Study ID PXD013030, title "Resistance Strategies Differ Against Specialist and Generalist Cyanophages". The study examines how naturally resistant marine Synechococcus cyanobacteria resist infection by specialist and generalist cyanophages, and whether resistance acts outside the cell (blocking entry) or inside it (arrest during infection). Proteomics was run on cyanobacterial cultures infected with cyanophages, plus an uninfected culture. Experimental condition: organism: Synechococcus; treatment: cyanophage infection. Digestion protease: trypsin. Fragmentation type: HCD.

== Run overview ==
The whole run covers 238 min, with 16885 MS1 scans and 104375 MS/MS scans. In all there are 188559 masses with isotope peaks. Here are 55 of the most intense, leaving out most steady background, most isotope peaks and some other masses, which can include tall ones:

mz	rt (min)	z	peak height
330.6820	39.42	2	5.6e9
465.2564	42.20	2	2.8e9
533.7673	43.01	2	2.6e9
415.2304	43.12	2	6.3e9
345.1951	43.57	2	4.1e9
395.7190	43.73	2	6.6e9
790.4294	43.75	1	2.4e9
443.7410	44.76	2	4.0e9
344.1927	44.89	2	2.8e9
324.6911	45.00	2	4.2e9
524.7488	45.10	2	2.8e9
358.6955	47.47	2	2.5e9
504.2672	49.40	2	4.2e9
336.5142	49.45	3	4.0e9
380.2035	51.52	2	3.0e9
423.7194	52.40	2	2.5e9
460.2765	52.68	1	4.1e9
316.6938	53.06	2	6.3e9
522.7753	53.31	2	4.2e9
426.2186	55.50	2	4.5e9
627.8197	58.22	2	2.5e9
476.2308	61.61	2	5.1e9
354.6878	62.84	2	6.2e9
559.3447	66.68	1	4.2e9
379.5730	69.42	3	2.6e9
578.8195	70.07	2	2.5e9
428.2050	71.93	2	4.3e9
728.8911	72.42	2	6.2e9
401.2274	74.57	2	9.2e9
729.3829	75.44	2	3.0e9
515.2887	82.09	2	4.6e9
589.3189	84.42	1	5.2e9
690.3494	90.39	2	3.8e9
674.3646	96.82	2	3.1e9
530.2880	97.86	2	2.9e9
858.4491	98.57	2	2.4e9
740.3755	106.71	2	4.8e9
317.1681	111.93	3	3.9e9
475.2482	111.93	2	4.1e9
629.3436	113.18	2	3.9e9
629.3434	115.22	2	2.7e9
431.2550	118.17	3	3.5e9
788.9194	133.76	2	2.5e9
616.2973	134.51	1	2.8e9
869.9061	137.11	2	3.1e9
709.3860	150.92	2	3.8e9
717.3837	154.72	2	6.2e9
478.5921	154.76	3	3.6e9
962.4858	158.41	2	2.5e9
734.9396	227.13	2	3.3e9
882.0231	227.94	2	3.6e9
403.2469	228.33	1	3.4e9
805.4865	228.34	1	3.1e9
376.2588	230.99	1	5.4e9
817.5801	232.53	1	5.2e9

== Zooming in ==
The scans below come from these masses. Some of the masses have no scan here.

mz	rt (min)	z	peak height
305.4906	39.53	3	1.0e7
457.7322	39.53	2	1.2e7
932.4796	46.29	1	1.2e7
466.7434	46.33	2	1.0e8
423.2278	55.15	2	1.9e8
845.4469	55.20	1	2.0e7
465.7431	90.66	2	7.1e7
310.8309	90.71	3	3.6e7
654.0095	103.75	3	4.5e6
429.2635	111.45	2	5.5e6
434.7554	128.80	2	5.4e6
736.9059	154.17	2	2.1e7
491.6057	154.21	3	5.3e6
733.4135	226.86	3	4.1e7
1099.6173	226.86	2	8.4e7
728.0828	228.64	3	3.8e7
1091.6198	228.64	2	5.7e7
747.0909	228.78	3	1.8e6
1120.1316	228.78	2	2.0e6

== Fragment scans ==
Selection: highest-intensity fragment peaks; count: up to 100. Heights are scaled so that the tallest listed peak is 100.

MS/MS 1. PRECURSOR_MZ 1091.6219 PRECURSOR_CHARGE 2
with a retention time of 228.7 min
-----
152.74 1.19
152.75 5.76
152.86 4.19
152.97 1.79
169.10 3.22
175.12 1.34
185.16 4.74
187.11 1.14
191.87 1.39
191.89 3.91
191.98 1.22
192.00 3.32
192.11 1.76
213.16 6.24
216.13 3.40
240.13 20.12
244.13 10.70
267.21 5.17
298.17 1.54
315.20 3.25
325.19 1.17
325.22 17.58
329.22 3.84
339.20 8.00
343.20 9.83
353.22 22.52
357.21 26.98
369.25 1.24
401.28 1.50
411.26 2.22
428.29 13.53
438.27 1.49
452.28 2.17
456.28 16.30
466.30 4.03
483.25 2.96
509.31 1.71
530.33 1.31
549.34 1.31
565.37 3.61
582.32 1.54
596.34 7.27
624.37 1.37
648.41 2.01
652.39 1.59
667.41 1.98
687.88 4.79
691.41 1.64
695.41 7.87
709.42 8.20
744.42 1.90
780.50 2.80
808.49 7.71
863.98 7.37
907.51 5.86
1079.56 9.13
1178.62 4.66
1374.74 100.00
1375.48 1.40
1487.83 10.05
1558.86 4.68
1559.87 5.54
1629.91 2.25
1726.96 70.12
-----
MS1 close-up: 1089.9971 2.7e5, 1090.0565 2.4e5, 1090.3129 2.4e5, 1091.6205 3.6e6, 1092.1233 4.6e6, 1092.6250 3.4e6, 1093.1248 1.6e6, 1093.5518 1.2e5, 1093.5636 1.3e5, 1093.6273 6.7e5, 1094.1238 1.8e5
Marked peaks: [(175.12, "y1"), (401.28, "y3"), (530.33, "y4"), (907.51, "y7"), (1079.56, "y9"), (1178.62, "y10"), (1374.74, "y12"), (687.88, "y12++"), (1487.83, "y13"), (744.42, "y13++"), (1558.86, "y14"), (1629.91, "y15"), (1726.96, "y16"), (863.98, "y16++"), (213.16, "b2"), (357.21, "b4"), (456.28, "b5"), (624.37, "b7"), (695.41, "b8"), (808.49, "b9"), (339.20, "b4-H2O"), (438.27, "b5-H2O"), (185.16, "a2"), (329.22, "a4"), (428.29, "a5"), (667.41, "a8"), (780.50, "a9"), (169.10, "int. PA"), (187.11, "int. VS"), (240.13, "int. PAA"), (244.13, "int. VSG"), (343.20, "int. VSGV"), (353.22, "int. PAAI"), (549.34, "int. PAAIPV"), (1559.87, "y14 isotope")]
Top hit: IVSGVPAAIPVVGDFMVELLR
Certainty: very strong

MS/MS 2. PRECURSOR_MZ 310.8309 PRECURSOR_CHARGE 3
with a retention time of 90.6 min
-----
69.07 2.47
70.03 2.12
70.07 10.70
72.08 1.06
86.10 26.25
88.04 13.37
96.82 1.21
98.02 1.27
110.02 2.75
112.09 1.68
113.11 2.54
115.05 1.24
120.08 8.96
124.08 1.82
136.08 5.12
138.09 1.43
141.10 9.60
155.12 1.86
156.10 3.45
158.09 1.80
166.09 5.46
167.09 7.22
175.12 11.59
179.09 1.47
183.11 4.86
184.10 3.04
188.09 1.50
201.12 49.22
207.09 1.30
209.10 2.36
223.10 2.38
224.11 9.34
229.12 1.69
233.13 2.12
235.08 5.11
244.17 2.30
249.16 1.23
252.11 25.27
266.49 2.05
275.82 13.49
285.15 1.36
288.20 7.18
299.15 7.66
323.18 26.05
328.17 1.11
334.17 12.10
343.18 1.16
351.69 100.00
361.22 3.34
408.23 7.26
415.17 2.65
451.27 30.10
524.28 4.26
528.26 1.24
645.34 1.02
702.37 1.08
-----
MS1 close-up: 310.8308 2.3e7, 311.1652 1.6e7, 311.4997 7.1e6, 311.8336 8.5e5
Marked peaks: [(175.12, "y1"), (288.20, "y2"), (451.27, "y3"), (645.34, "y4"), (323.18, "y4++"), (702.37, "y5"), (351.69, "y5++"), (408.23, "y6++"), (229.12, "b2"), (158.09, "y1-NH3"), (343.18, "y5-NH3++"), (88.04, "a1"), (201.12, "a2"), (224.11, "int. GH[+57.0215]-CO"), (252.11, "int. GH[+57.0215]"), (415.17, "int. GH[+57.0215]Y"), (528.26, "int. LGH[+57.0215]Y"), (86.10, "Imm-L/I"), (112.09, "Imm-R-NH3"), (136.08, "Imm-Y")]
Top hit: DLGH[+57.0215]YLR
Certainty: strong

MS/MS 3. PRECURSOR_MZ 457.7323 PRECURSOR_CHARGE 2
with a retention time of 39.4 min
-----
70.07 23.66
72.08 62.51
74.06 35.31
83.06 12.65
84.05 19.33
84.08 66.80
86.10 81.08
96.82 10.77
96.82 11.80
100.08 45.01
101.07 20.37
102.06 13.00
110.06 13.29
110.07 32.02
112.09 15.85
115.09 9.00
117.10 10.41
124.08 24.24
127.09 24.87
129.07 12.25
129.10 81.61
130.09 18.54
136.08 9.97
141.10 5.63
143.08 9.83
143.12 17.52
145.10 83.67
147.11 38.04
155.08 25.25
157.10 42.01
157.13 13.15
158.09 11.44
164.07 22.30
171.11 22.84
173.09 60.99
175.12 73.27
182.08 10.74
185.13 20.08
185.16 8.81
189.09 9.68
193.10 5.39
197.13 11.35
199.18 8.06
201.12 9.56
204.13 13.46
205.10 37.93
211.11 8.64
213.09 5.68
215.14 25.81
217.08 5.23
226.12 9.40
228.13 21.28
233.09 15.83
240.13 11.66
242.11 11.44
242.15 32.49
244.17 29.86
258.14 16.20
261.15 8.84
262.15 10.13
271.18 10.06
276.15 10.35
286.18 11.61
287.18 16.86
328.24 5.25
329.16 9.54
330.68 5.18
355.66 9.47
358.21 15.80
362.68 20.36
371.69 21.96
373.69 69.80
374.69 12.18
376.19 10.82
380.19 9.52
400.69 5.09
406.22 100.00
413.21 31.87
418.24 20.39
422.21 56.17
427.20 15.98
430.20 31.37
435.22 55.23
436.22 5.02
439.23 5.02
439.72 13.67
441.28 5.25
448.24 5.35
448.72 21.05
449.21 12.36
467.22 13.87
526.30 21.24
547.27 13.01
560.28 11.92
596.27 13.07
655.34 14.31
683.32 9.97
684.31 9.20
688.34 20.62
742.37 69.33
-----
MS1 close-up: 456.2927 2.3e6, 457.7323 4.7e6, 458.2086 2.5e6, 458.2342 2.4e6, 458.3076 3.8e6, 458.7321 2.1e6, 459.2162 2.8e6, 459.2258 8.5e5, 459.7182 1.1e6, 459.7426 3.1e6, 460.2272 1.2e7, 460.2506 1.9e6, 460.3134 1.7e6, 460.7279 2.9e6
Marked peaks: [(147.11, "y1"), (276.15, "y2"), (413.21, "y3"), (526.30, "y4"), (655.34, "y5"), (742.37, "y6"), (371.69, "y6++"), (422.21, "y7++"), (173.09, "b2"), (129.10, "y1-H2O"), (130.09, "y1-NH3"), (258.14, "y2-H2O"), (362.68, "y6-H2O++"), (155.08, "b2-H2O"), (242.11, "b3-H2O"), (145.10, "a2"), (448.72, "parent-H2O++"), (380.19, "int. ELH"), (467.22, "int. SELH"), (74.06, "Imm-T"), (84.05, "Imm-E-H2O"), (84.08, "Imm-K-NH3"), (86.10, "Imm-L/I"), (102.06, "Imm-E"), (110.07, "Imm-H")]
Top hit: ATSELHEK
Certainty: very strong

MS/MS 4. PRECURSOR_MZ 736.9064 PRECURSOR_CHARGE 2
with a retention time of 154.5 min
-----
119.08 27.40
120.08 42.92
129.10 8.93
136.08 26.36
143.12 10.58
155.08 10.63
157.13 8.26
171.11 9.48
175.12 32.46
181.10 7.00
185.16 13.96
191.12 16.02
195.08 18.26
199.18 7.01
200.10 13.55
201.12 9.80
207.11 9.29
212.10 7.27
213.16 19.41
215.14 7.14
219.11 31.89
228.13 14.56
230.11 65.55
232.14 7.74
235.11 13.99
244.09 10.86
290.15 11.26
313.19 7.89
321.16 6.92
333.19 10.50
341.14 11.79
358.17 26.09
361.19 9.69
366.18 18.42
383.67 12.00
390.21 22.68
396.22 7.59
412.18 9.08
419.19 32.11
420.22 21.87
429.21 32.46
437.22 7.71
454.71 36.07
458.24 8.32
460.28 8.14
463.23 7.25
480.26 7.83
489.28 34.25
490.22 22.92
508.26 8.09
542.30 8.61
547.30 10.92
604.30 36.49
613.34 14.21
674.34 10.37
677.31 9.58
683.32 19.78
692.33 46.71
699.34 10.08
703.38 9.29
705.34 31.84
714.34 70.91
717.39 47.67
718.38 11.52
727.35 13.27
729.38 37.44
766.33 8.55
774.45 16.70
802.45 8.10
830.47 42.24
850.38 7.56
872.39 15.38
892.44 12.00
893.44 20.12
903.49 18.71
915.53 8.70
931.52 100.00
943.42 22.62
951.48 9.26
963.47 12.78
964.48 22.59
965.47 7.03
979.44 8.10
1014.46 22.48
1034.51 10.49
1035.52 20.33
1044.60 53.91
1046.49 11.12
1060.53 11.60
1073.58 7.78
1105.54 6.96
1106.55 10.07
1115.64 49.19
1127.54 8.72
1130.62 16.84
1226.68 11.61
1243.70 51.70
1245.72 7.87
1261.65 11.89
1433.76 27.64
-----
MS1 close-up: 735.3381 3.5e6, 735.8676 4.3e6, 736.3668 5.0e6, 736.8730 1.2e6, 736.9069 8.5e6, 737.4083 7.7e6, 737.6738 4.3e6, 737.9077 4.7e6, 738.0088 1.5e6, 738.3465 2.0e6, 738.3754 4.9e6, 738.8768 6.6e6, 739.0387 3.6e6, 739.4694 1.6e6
Marked peaks: [(175.12, "y1"), (232.14, "y2"), (333.19, "y3"), (390.21, "y4"), (489.28, "y5"), (604.30, "y6"), (717.39, "y7"), (830.47, "y8"), (931.52, "y9"), (1044.60, "y10"), (1115.64, "y11"), (1243.70, "y12"), (230.11, "b2"), (358.17, "b3"), (429.21, "b4"), (542.30, "b5"), (1226.68, "y12-NH3"), (613.34, "y12-H2O++"), (212.10, "b2-H2O"), (341.14, "b3-NH3"), (412.18, "b4-NH3"), (313.19, "int. QAL")]
Top hit: TQQALTLLDVGTGR
Certainty: very strong

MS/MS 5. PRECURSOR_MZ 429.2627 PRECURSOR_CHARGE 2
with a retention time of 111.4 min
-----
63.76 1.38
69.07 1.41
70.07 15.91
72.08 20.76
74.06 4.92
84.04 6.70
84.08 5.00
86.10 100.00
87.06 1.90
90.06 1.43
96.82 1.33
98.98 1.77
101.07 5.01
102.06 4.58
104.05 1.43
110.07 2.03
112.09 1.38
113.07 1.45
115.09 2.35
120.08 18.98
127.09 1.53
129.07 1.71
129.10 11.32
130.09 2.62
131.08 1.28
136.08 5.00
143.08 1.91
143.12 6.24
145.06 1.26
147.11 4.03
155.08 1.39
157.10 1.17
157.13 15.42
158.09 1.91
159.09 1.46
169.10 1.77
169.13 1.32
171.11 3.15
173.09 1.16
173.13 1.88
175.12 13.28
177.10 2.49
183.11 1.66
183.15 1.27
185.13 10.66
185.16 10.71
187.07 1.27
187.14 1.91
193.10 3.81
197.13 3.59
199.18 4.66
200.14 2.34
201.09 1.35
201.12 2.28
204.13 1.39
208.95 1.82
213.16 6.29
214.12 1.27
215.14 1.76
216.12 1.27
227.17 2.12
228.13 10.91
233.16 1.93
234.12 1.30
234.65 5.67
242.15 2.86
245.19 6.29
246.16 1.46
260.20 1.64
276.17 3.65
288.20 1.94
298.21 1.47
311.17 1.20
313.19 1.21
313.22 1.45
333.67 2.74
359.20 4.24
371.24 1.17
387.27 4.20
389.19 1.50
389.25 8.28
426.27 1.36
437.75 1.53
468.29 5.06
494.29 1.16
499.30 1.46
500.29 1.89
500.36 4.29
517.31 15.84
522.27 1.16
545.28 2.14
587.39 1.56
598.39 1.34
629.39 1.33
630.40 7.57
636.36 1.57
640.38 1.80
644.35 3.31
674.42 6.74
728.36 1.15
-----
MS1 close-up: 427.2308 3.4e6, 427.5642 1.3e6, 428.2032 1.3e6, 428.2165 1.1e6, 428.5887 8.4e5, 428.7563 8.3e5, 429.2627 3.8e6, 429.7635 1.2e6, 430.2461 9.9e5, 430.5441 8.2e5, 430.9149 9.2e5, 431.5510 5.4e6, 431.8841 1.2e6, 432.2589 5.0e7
Marked peaks: [(175.12, "y1"), (276.17, "y2"), (389.25, "y3"), (517.31, "y4"), (228.13, "b3"), (158.09, "y1-NH3"), (371.24, "y3-H2O"), (499.30, "y4-H2O"), (500.29, "y4-NH3"), (87.06, "a2"), (200.14, "a3"), (74.06, "Imm-T"), (84.04, "Imm-Q-NH3"), (86.10, "Imm-L/I"), (101.07, "Imm-Q"), (112.09, "Imm-R-NH3")]
Top hit: GGLLQLTR
Certainty: strong

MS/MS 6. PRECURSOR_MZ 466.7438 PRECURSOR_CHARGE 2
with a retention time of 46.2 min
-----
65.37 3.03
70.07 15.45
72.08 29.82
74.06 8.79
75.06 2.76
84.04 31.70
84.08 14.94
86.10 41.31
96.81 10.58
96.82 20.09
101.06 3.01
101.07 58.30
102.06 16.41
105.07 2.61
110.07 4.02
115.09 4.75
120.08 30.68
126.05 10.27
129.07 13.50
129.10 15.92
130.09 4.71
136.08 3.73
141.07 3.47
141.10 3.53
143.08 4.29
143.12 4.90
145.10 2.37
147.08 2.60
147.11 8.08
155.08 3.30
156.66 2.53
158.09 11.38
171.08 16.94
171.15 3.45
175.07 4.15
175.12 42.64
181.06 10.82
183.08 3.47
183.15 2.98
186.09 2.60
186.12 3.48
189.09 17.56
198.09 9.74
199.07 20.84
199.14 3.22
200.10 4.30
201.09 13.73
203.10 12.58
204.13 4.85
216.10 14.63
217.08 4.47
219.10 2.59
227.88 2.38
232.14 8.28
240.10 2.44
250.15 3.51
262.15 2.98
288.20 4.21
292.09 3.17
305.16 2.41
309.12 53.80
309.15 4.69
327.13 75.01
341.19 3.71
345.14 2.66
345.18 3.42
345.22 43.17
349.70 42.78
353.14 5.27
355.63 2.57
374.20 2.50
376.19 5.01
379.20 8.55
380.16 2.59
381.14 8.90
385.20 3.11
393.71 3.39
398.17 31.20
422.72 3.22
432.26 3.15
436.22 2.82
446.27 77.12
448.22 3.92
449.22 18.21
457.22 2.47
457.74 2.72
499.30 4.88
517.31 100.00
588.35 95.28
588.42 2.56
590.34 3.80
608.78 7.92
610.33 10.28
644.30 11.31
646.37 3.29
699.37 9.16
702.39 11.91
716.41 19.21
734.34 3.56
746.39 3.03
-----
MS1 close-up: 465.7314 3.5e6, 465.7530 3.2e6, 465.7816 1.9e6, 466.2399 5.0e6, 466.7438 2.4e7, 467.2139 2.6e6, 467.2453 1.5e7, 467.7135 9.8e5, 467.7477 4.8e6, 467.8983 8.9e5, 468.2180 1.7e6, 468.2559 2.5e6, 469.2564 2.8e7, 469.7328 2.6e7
Marked peaks: [(175.12, "y1"), (288.20, "y2"), (345.22, "y3"), (446.27, "y4"), (517.31, "y5"), (588.35, "y6"), (716.41, "y7"), (217.08, "b2"), (345.14, "b3"), (158.09, "y1-NH3"), (499.30, "y5-H2O"), (250.15, "y5-H2O++"), (699.37, "y7-NH3"), (349.70, "y7-H2O++"), (393.71, "y8-NH3++"), (199.07, "b2-H2O"), (327.13, "b3-H2O"), (398.17, "b4-H2O"), (102.06, "a1"), (189.09, "a2"), (457.74, "parent-H2O++"), (115.09, "int. AA-CO"), (143.08, "int. AA"), (198.09, "int. SQ-H2O"), (200.10, "int. QA"), (216.10, "int. SQ"), (74.06, "Imm-T"), (84.04, "Imm-E-H2O"), (86.10, "Imm-L/I"), (101.07, "Imm-Q")]
Top hit: ESQAATGLR
Certainty: very strong

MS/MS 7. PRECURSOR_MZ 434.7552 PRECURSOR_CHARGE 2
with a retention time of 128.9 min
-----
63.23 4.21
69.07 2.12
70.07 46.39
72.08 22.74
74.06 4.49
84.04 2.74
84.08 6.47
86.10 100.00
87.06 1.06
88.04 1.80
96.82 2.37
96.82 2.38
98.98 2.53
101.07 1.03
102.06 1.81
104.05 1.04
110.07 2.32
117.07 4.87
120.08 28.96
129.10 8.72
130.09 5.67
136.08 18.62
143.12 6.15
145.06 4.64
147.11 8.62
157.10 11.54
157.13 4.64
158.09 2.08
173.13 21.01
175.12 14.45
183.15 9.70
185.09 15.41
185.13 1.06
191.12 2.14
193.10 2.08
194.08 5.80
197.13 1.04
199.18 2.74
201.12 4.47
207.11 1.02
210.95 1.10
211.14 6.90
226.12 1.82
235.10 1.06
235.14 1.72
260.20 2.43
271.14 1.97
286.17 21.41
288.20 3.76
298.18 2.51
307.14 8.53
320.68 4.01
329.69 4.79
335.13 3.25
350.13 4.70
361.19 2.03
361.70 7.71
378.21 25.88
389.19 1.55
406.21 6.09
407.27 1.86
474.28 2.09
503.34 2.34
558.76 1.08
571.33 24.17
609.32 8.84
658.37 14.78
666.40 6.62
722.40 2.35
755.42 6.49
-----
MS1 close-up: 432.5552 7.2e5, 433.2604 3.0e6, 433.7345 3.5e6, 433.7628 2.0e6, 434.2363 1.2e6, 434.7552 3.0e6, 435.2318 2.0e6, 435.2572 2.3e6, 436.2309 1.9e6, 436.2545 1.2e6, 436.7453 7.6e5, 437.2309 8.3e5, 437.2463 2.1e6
Marked peaks: [(175.12, "y1"), (288.20, "y2"), (474.28, "y3"), (571.33, "y4"), (286.17, "y4++"), (658.37, "y5"), (329.69, "y5++"), (755.42, "y6"), (378.21, "y6++"), (211.14, "b2"), (298.18, "b3"), (158.09, "y1-NH3"), (320.68, "y5-H2O++"), (183.15, "a2"), (157.10, "int. PS-CO"), (185.09, "int. PS"), (70.07, "Imm-P"), (86.10, "Imm-L/I")]
Top hit: LPSPWLR
Certainty: very strong

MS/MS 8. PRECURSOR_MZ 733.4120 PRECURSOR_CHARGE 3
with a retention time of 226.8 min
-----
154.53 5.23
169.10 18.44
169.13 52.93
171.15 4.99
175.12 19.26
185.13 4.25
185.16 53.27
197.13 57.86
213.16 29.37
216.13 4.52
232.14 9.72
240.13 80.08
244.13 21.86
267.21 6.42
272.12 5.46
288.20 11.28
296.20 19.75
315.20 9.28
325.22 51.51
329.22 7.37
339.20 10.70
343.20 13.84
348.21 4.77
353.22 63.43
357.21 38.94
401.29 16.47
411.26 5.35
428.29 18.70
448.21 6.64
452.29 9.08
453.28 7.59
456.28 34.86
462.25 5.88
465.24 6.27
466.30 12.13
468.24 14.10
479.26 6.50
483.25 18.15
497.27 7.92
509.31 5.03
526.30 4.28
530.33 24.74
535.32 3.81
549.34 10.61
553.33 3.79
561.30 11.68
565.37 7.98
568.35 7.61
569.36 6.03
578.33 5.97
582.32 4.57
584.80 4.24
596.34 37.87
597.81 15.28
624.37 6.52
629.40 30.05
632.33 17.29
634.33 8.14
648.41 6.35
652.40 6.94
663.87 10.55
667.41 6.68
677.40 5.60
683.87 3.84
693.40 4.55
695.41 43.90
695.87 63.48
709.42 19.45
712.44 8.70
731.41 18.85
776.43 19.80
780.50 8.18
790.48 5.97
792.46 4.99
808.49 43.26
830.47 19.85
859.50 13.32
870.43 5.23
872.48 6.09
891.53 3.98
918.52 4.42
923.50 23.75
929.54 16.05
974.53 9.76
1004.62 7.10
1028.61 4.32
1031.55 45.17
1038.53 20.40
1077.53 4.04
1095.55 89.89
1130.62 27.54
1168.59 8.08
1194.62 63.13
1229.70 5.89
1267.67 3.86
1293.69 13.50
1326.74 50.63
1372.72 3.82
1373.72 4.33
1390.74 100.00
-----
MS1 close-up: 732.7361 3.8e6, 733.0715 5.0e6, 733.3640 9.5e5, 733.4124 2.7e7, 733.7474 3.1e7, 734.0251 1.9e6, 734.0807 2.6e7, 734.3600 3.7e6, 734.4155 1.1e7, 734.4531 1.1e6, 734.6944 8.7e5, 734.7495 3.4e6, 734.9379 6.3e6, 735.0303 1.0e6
Compared with scan 1, the neutral mass is about 15.98 Da heavier. Shared peaks include scan 1's b4, b5, b7, b8, b9, y1, y3 and y4. Moved by the same mass, divided by the ion's charge: scan 1's y7 to 923.50, y9 to 1095.55, y10 to 1194.62, y12 to 1390.74, y12++ to 695.87.
Marked peaks: [(175.12, "y1"), (288.20, "y2"), (401.29, "y3"), (530.33, "y4"), (629.40, "y5"), (315.20, "y5++"), (776.43, "y6"), (923.50, "y7"), (462.25, "y7++"), (1038.53, "y8"), (1095.55, "y9"), (1194.62, "y10"), (597.81, "y10++"), (1293.69, "y11"), (1390.74, "y12"), (695.87, "y12++"), (213.16, "b2"), (357.21, "b4"), (456.28, "b5"), (553.33, "b6"), (624.37, "b7"), (695.41, "b8"), (808.49, "b9"), (712.44, "y6-CH4SO"), (859.50, "y7-CH4SO"), (974.53, "y8-CH4SO"), (1031.55, "y9-CH4SO"), (1077.53, "y9-H2O"), (1130.62, "y10-CH4SO"), (1326.74, "y12-CH4SO"), (1372.72, "y12-H2O"), (1373.72, "y12-NH3"), (663.87, "y12-CH4SO++"), (339.20, "b4-H2O"), (535.32, "b6-H2O"), (677.40, "b8-H2O"), (790.48, "b9-H2O"), (185.16, "a2"), (329.22, "a4"), (428.29, "a5"), (667.41, "a8"), (780.50, "a9"), (169.10, "int. PA"), (169.13, "int. VP-CO"), (185.13, "int. AI"), (197.13, "int. VP"), (240.13, "int. PAA"), (244.13, "int. VSG"), (272.12, "int. VGD"), (296.20, "int. PVV"), (343.20, "int. VSGV"), (353.22, "int. PAAI"), (468.24, "int. PVVGD"), (549.34, "int. PAAIPV")]
Top hit: IVSGVPAAIPVVGDFM[+15.9949]VELLR
Certainty: very strong

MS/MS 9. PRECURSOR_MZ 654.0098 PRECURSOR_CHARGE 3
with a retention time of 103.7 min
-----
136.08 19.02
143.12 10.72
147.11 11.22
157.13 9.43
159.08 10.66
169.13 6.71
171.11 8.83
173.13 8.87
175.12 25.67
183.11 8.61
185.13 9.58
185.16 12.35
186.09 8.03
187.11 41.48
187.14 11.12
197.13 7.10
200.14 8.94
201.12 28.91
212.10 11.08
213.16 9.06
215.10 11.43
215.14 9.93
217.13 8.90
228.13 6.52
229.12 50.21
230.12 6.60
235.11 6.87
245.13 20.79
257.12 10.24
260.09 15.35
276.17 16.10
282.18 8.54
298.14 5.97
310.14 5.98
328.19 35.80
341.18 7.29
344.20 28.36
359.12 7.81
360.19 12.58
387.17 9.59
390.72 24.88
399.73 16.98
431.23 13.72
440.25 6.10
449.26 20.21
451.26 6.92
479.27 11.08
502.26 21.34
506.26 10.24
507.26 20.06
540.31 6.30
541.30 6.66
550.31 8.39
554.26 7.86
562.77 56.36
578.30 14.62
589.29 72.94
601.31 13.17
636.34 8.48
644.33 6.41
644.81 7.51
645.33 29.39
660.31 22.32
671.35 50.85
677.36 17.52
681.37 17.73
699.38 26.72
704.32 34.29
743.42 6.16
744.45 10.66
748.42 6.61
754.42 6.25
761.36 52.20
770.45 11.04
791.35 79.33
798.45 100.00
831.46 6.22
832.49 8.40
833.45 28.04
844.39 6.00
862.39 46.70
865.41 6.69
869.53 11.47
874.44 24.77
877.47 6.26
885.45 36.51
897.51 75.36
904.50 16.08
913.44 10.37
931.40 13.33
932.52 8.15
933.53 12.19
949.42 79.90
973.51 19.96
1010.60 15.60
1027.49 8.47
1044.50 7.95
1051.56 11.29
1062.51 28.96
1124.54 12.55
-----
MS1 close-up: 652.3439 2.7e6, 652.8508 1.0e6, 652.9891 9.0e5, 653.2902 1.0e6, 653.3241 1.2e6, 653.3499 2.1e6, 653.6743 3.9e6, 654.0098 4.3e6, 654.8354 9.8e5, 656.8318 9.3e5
Marked peaks: [(175.12, "y1"), (276.17, "y2"), (502.26, "y4"), (589.29, "y5"), (704.32, "y6"), (791.35, "y7"), (862.39, "y8"), (949.42, "y9"), (1062.51, "y10"), (541.30, "b5"), (699.38, "b7"), (798.45, "b8"), (399.73, "b8++"), (897.51, "b9"), (449.26, "b9++"), (1010.60, "b10"), (1044.50, "y10-H2O"), (681.37, "b7-H2O"), (341.18, "b7-H2O++"), (390.72, "b8-H2O++"), (440.25, "b9-H2O++"), (540.31, "b11-H2O++"), (770.45, "a8"), (159.08, "int. GT"), (173.13, "int. TV-CO"), (183.11, "int. TV-H2O"), (185.16, "int. VL-CO"), (201.12, "int. TV"), (212.10, "int. AGT-H2O"), (213.16, "int. VL"), (230.12, "int. AGT")]
Top hit: LRAEAGTVVLSASDSPETR with an M+1 precursor
Certainty: very strong

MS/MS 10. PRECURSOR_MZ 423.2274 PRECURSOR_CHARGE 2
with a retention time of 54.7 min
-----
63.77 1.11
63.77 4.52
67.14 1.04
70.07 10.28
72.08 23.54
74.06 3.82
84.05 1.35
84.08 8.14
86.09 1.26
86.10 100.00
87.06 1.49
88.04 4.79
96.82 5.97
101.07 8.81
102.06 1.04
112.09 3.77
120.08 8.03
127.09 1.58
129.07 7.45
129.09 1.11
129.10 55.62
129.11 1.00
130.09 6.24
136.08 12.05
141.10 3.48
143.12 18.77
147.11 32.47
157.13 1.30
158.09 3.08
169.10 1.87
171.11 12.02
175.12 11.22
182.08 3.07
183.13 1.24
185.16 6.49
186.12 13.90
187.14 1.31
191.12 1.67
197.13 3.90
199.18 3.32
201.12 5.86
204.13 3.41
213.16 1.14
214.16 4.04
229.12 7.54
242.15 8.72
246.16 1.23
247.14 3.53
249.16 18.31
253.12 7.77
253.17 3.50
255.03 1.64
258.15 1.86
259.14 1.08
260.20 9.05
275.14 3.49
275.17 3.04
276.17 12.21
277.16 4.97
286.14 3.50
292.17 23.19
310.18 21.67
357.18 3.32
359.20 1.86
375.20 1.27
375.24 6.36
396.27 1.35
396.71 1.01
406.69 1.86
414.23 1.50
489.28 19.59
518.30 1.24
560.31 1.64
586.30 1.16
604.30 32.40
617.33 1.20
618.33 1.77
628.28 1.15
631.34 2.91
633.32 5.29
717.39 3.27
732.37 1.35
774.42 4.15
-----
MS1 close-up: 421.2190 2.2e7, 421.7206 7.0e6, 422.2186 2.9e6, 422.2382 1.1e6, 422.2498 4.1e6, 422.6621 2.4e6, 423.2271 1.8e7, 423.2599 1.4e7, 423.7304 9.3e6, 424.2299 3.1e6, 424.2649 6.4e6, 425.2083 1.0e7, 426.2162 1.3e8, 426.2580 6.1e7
Marked peaks: [(175.12, "y1"), (276.17, "y2"), (375.24, "y3"), (489.28, "y4"), (604.30, "y5"), (717.39, "y6"), (359.20, "y6++"), (774.42, "y7"), (129.07, "b2"), (242.15, "b3"), (357.18, "b4"), (158.09, "y1-NH3"), (259.14, "y2-NH3"), (586.30, "y5-H2O"), (101.07, "a2"), (214.16, "a3"), (286.14, "int. GLD"), (72.08, "Imm-V"), (74.06, "Imm-T"), (86.10, "Imm-L/I"), (87.06, "Imm-N"), (88.04, "Imm-D"), (112.09, "Imm-R-NH3"), (129.11, "Imm-R")]
Top hit: AGLDNVTR
Certainty: very strong

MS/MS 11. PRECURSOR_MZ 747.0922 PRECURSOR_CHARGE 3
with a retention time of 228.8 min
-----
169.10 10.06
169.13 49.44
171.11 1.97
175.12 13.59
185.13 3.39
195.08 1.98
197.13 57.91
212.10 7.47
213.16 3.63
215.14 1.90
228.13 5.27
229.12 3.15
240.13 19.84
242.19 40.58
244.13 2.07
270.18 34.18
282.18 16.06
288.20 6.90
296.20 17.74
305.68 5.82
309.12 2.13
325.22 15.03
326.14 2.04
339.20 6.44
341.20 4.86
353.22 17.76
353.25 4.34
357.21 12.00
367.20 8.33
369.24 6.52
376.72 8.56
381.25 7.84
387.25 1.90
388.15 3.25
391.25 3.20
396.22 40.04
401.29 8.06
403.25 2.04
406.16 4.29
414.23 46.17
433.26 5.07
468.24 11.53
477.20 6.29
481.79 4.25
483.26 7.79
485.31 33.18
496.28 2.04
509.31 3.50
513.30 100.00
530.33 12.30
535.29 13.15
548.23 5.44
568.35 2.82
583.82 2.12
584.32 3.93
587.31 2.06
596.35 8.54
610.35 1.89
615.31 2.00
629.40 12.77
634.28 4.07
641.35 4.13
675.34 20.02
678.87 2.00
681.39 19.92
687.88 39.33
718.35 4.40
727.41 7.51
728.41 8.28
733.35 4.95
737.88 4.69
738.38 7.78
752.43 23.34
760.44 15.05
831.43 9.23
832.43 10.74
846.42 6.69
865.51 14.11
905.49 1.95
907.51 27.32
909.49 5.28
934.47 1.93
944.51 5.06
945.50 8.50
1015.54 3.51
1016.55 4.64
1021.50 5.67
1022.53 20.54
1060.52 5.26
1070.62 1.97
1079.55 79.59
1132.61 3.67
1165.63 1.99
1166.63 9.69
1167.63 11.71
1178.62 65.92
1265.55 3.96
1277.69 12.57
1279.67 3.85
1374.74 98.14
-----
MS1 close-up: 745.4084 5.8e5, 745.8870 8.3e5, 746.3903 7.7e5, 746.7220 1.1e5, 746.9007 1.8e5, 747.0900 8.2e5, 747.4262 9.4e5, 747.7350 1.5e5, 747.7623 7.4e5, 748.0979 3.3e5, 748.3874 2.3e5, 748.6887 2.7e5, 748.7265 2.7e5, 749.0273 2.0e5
Compared with scan 1, the neutral mass is about 57.03 Da heavier. Recurring here: that scan's y1, y3, y4, y7, y9, y10, y12 and y12++. Moved by the same mass: that scan's b2 to 270.18, b4 to 414.23, b5 to 513.30, b7 to 681.39, b8 to 752.43.
Marked peaks: [(175.12, "y1"), (288.20, "y2"), (401.29, "y3"), (530.33, "y4"), (629.40, "y5"), (760.44, "y6"), (907.51, "y7"), (1022.53, "y8"), (1079.55, "y9"), (1178.62, "y10"), (1277.69, "y11"), (1374.74, "y12"), (687.88, "y12++"), (171.11, "b1"), (270.18, "b2"), (357.21, "b3"), (414.23, "b4"), (513.30, "b5"), (610.35, "b6"), (681.39, "b7"), (752.43, "b8"), (865.51, "b9"), (678.87, "y12-H2O++"), (339.20, "b3-H2O"), (396.22, "b4-H2O"), (242.19, "a2"), (485.31, "a5"), (169.10, "int. PA"), (169.13, "int. VP-CO"), (185.13, "int. AI"), (197.13, "int. VP"), (229.12, "int. VE"), (240.13, "int. PAA"), (244.13, "int. VSG"), (282.18, "int. AIP"), (296.20, "int. PVV"), (353.22, "int. PAAI"), (381.25, "int. AIPV"), (468.24, "int. PVVGD"), (615.31, "int. PVVGDF")]
Top hit: [+57.0215]-IVSGVPAAIPVVGDFMVELLR
Certainty: strong

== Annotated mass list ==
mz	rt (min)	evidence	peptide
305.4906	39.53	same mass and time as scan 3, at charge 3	ATSELHEK
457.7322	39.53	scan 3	ATSELHEK
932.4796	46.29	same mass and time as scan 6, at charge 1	ESQAATGLR
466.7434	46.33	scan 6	ESQAATGLR
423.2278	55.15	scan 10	AGLDNVTR
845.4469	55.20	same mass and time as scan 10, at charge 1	AGLDNVTR
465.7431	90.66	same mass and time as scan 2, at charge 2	DLGH[+57.0215]YLR
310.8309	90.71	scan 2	DLGH[+57.0215]YLR
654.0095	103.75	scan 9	LRAEAGTVVLSASDSPETR with an M+1 precursor
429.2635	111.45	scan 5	GGLLQLTR
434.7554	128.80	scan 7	LPSPWLR
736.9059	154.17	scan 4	TQQALTLLDVGTGR
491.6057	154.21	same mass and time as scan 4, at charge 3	TQQALTLLDVGTGR
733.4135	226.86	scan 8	IVSGVPAAIPVVGDFM[+15.9949]VELLR
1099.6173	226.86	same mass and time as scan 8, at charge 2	IVSGVPAAIPVVGDFM[+15.9949]VELLR
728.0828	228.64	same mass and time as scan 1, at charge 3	IVSGVPAAIPVVGDFMVELLR
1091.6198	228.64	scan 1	IVSGVPAAIPVVGDFMVELLR
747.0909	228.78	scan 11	[+57.0215]-IVSGVPAAIPVVGDFMVELLR
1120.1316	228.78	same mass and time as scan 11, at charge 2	[+57.0215]-IVSGVPAAIPVVGDFMVELLR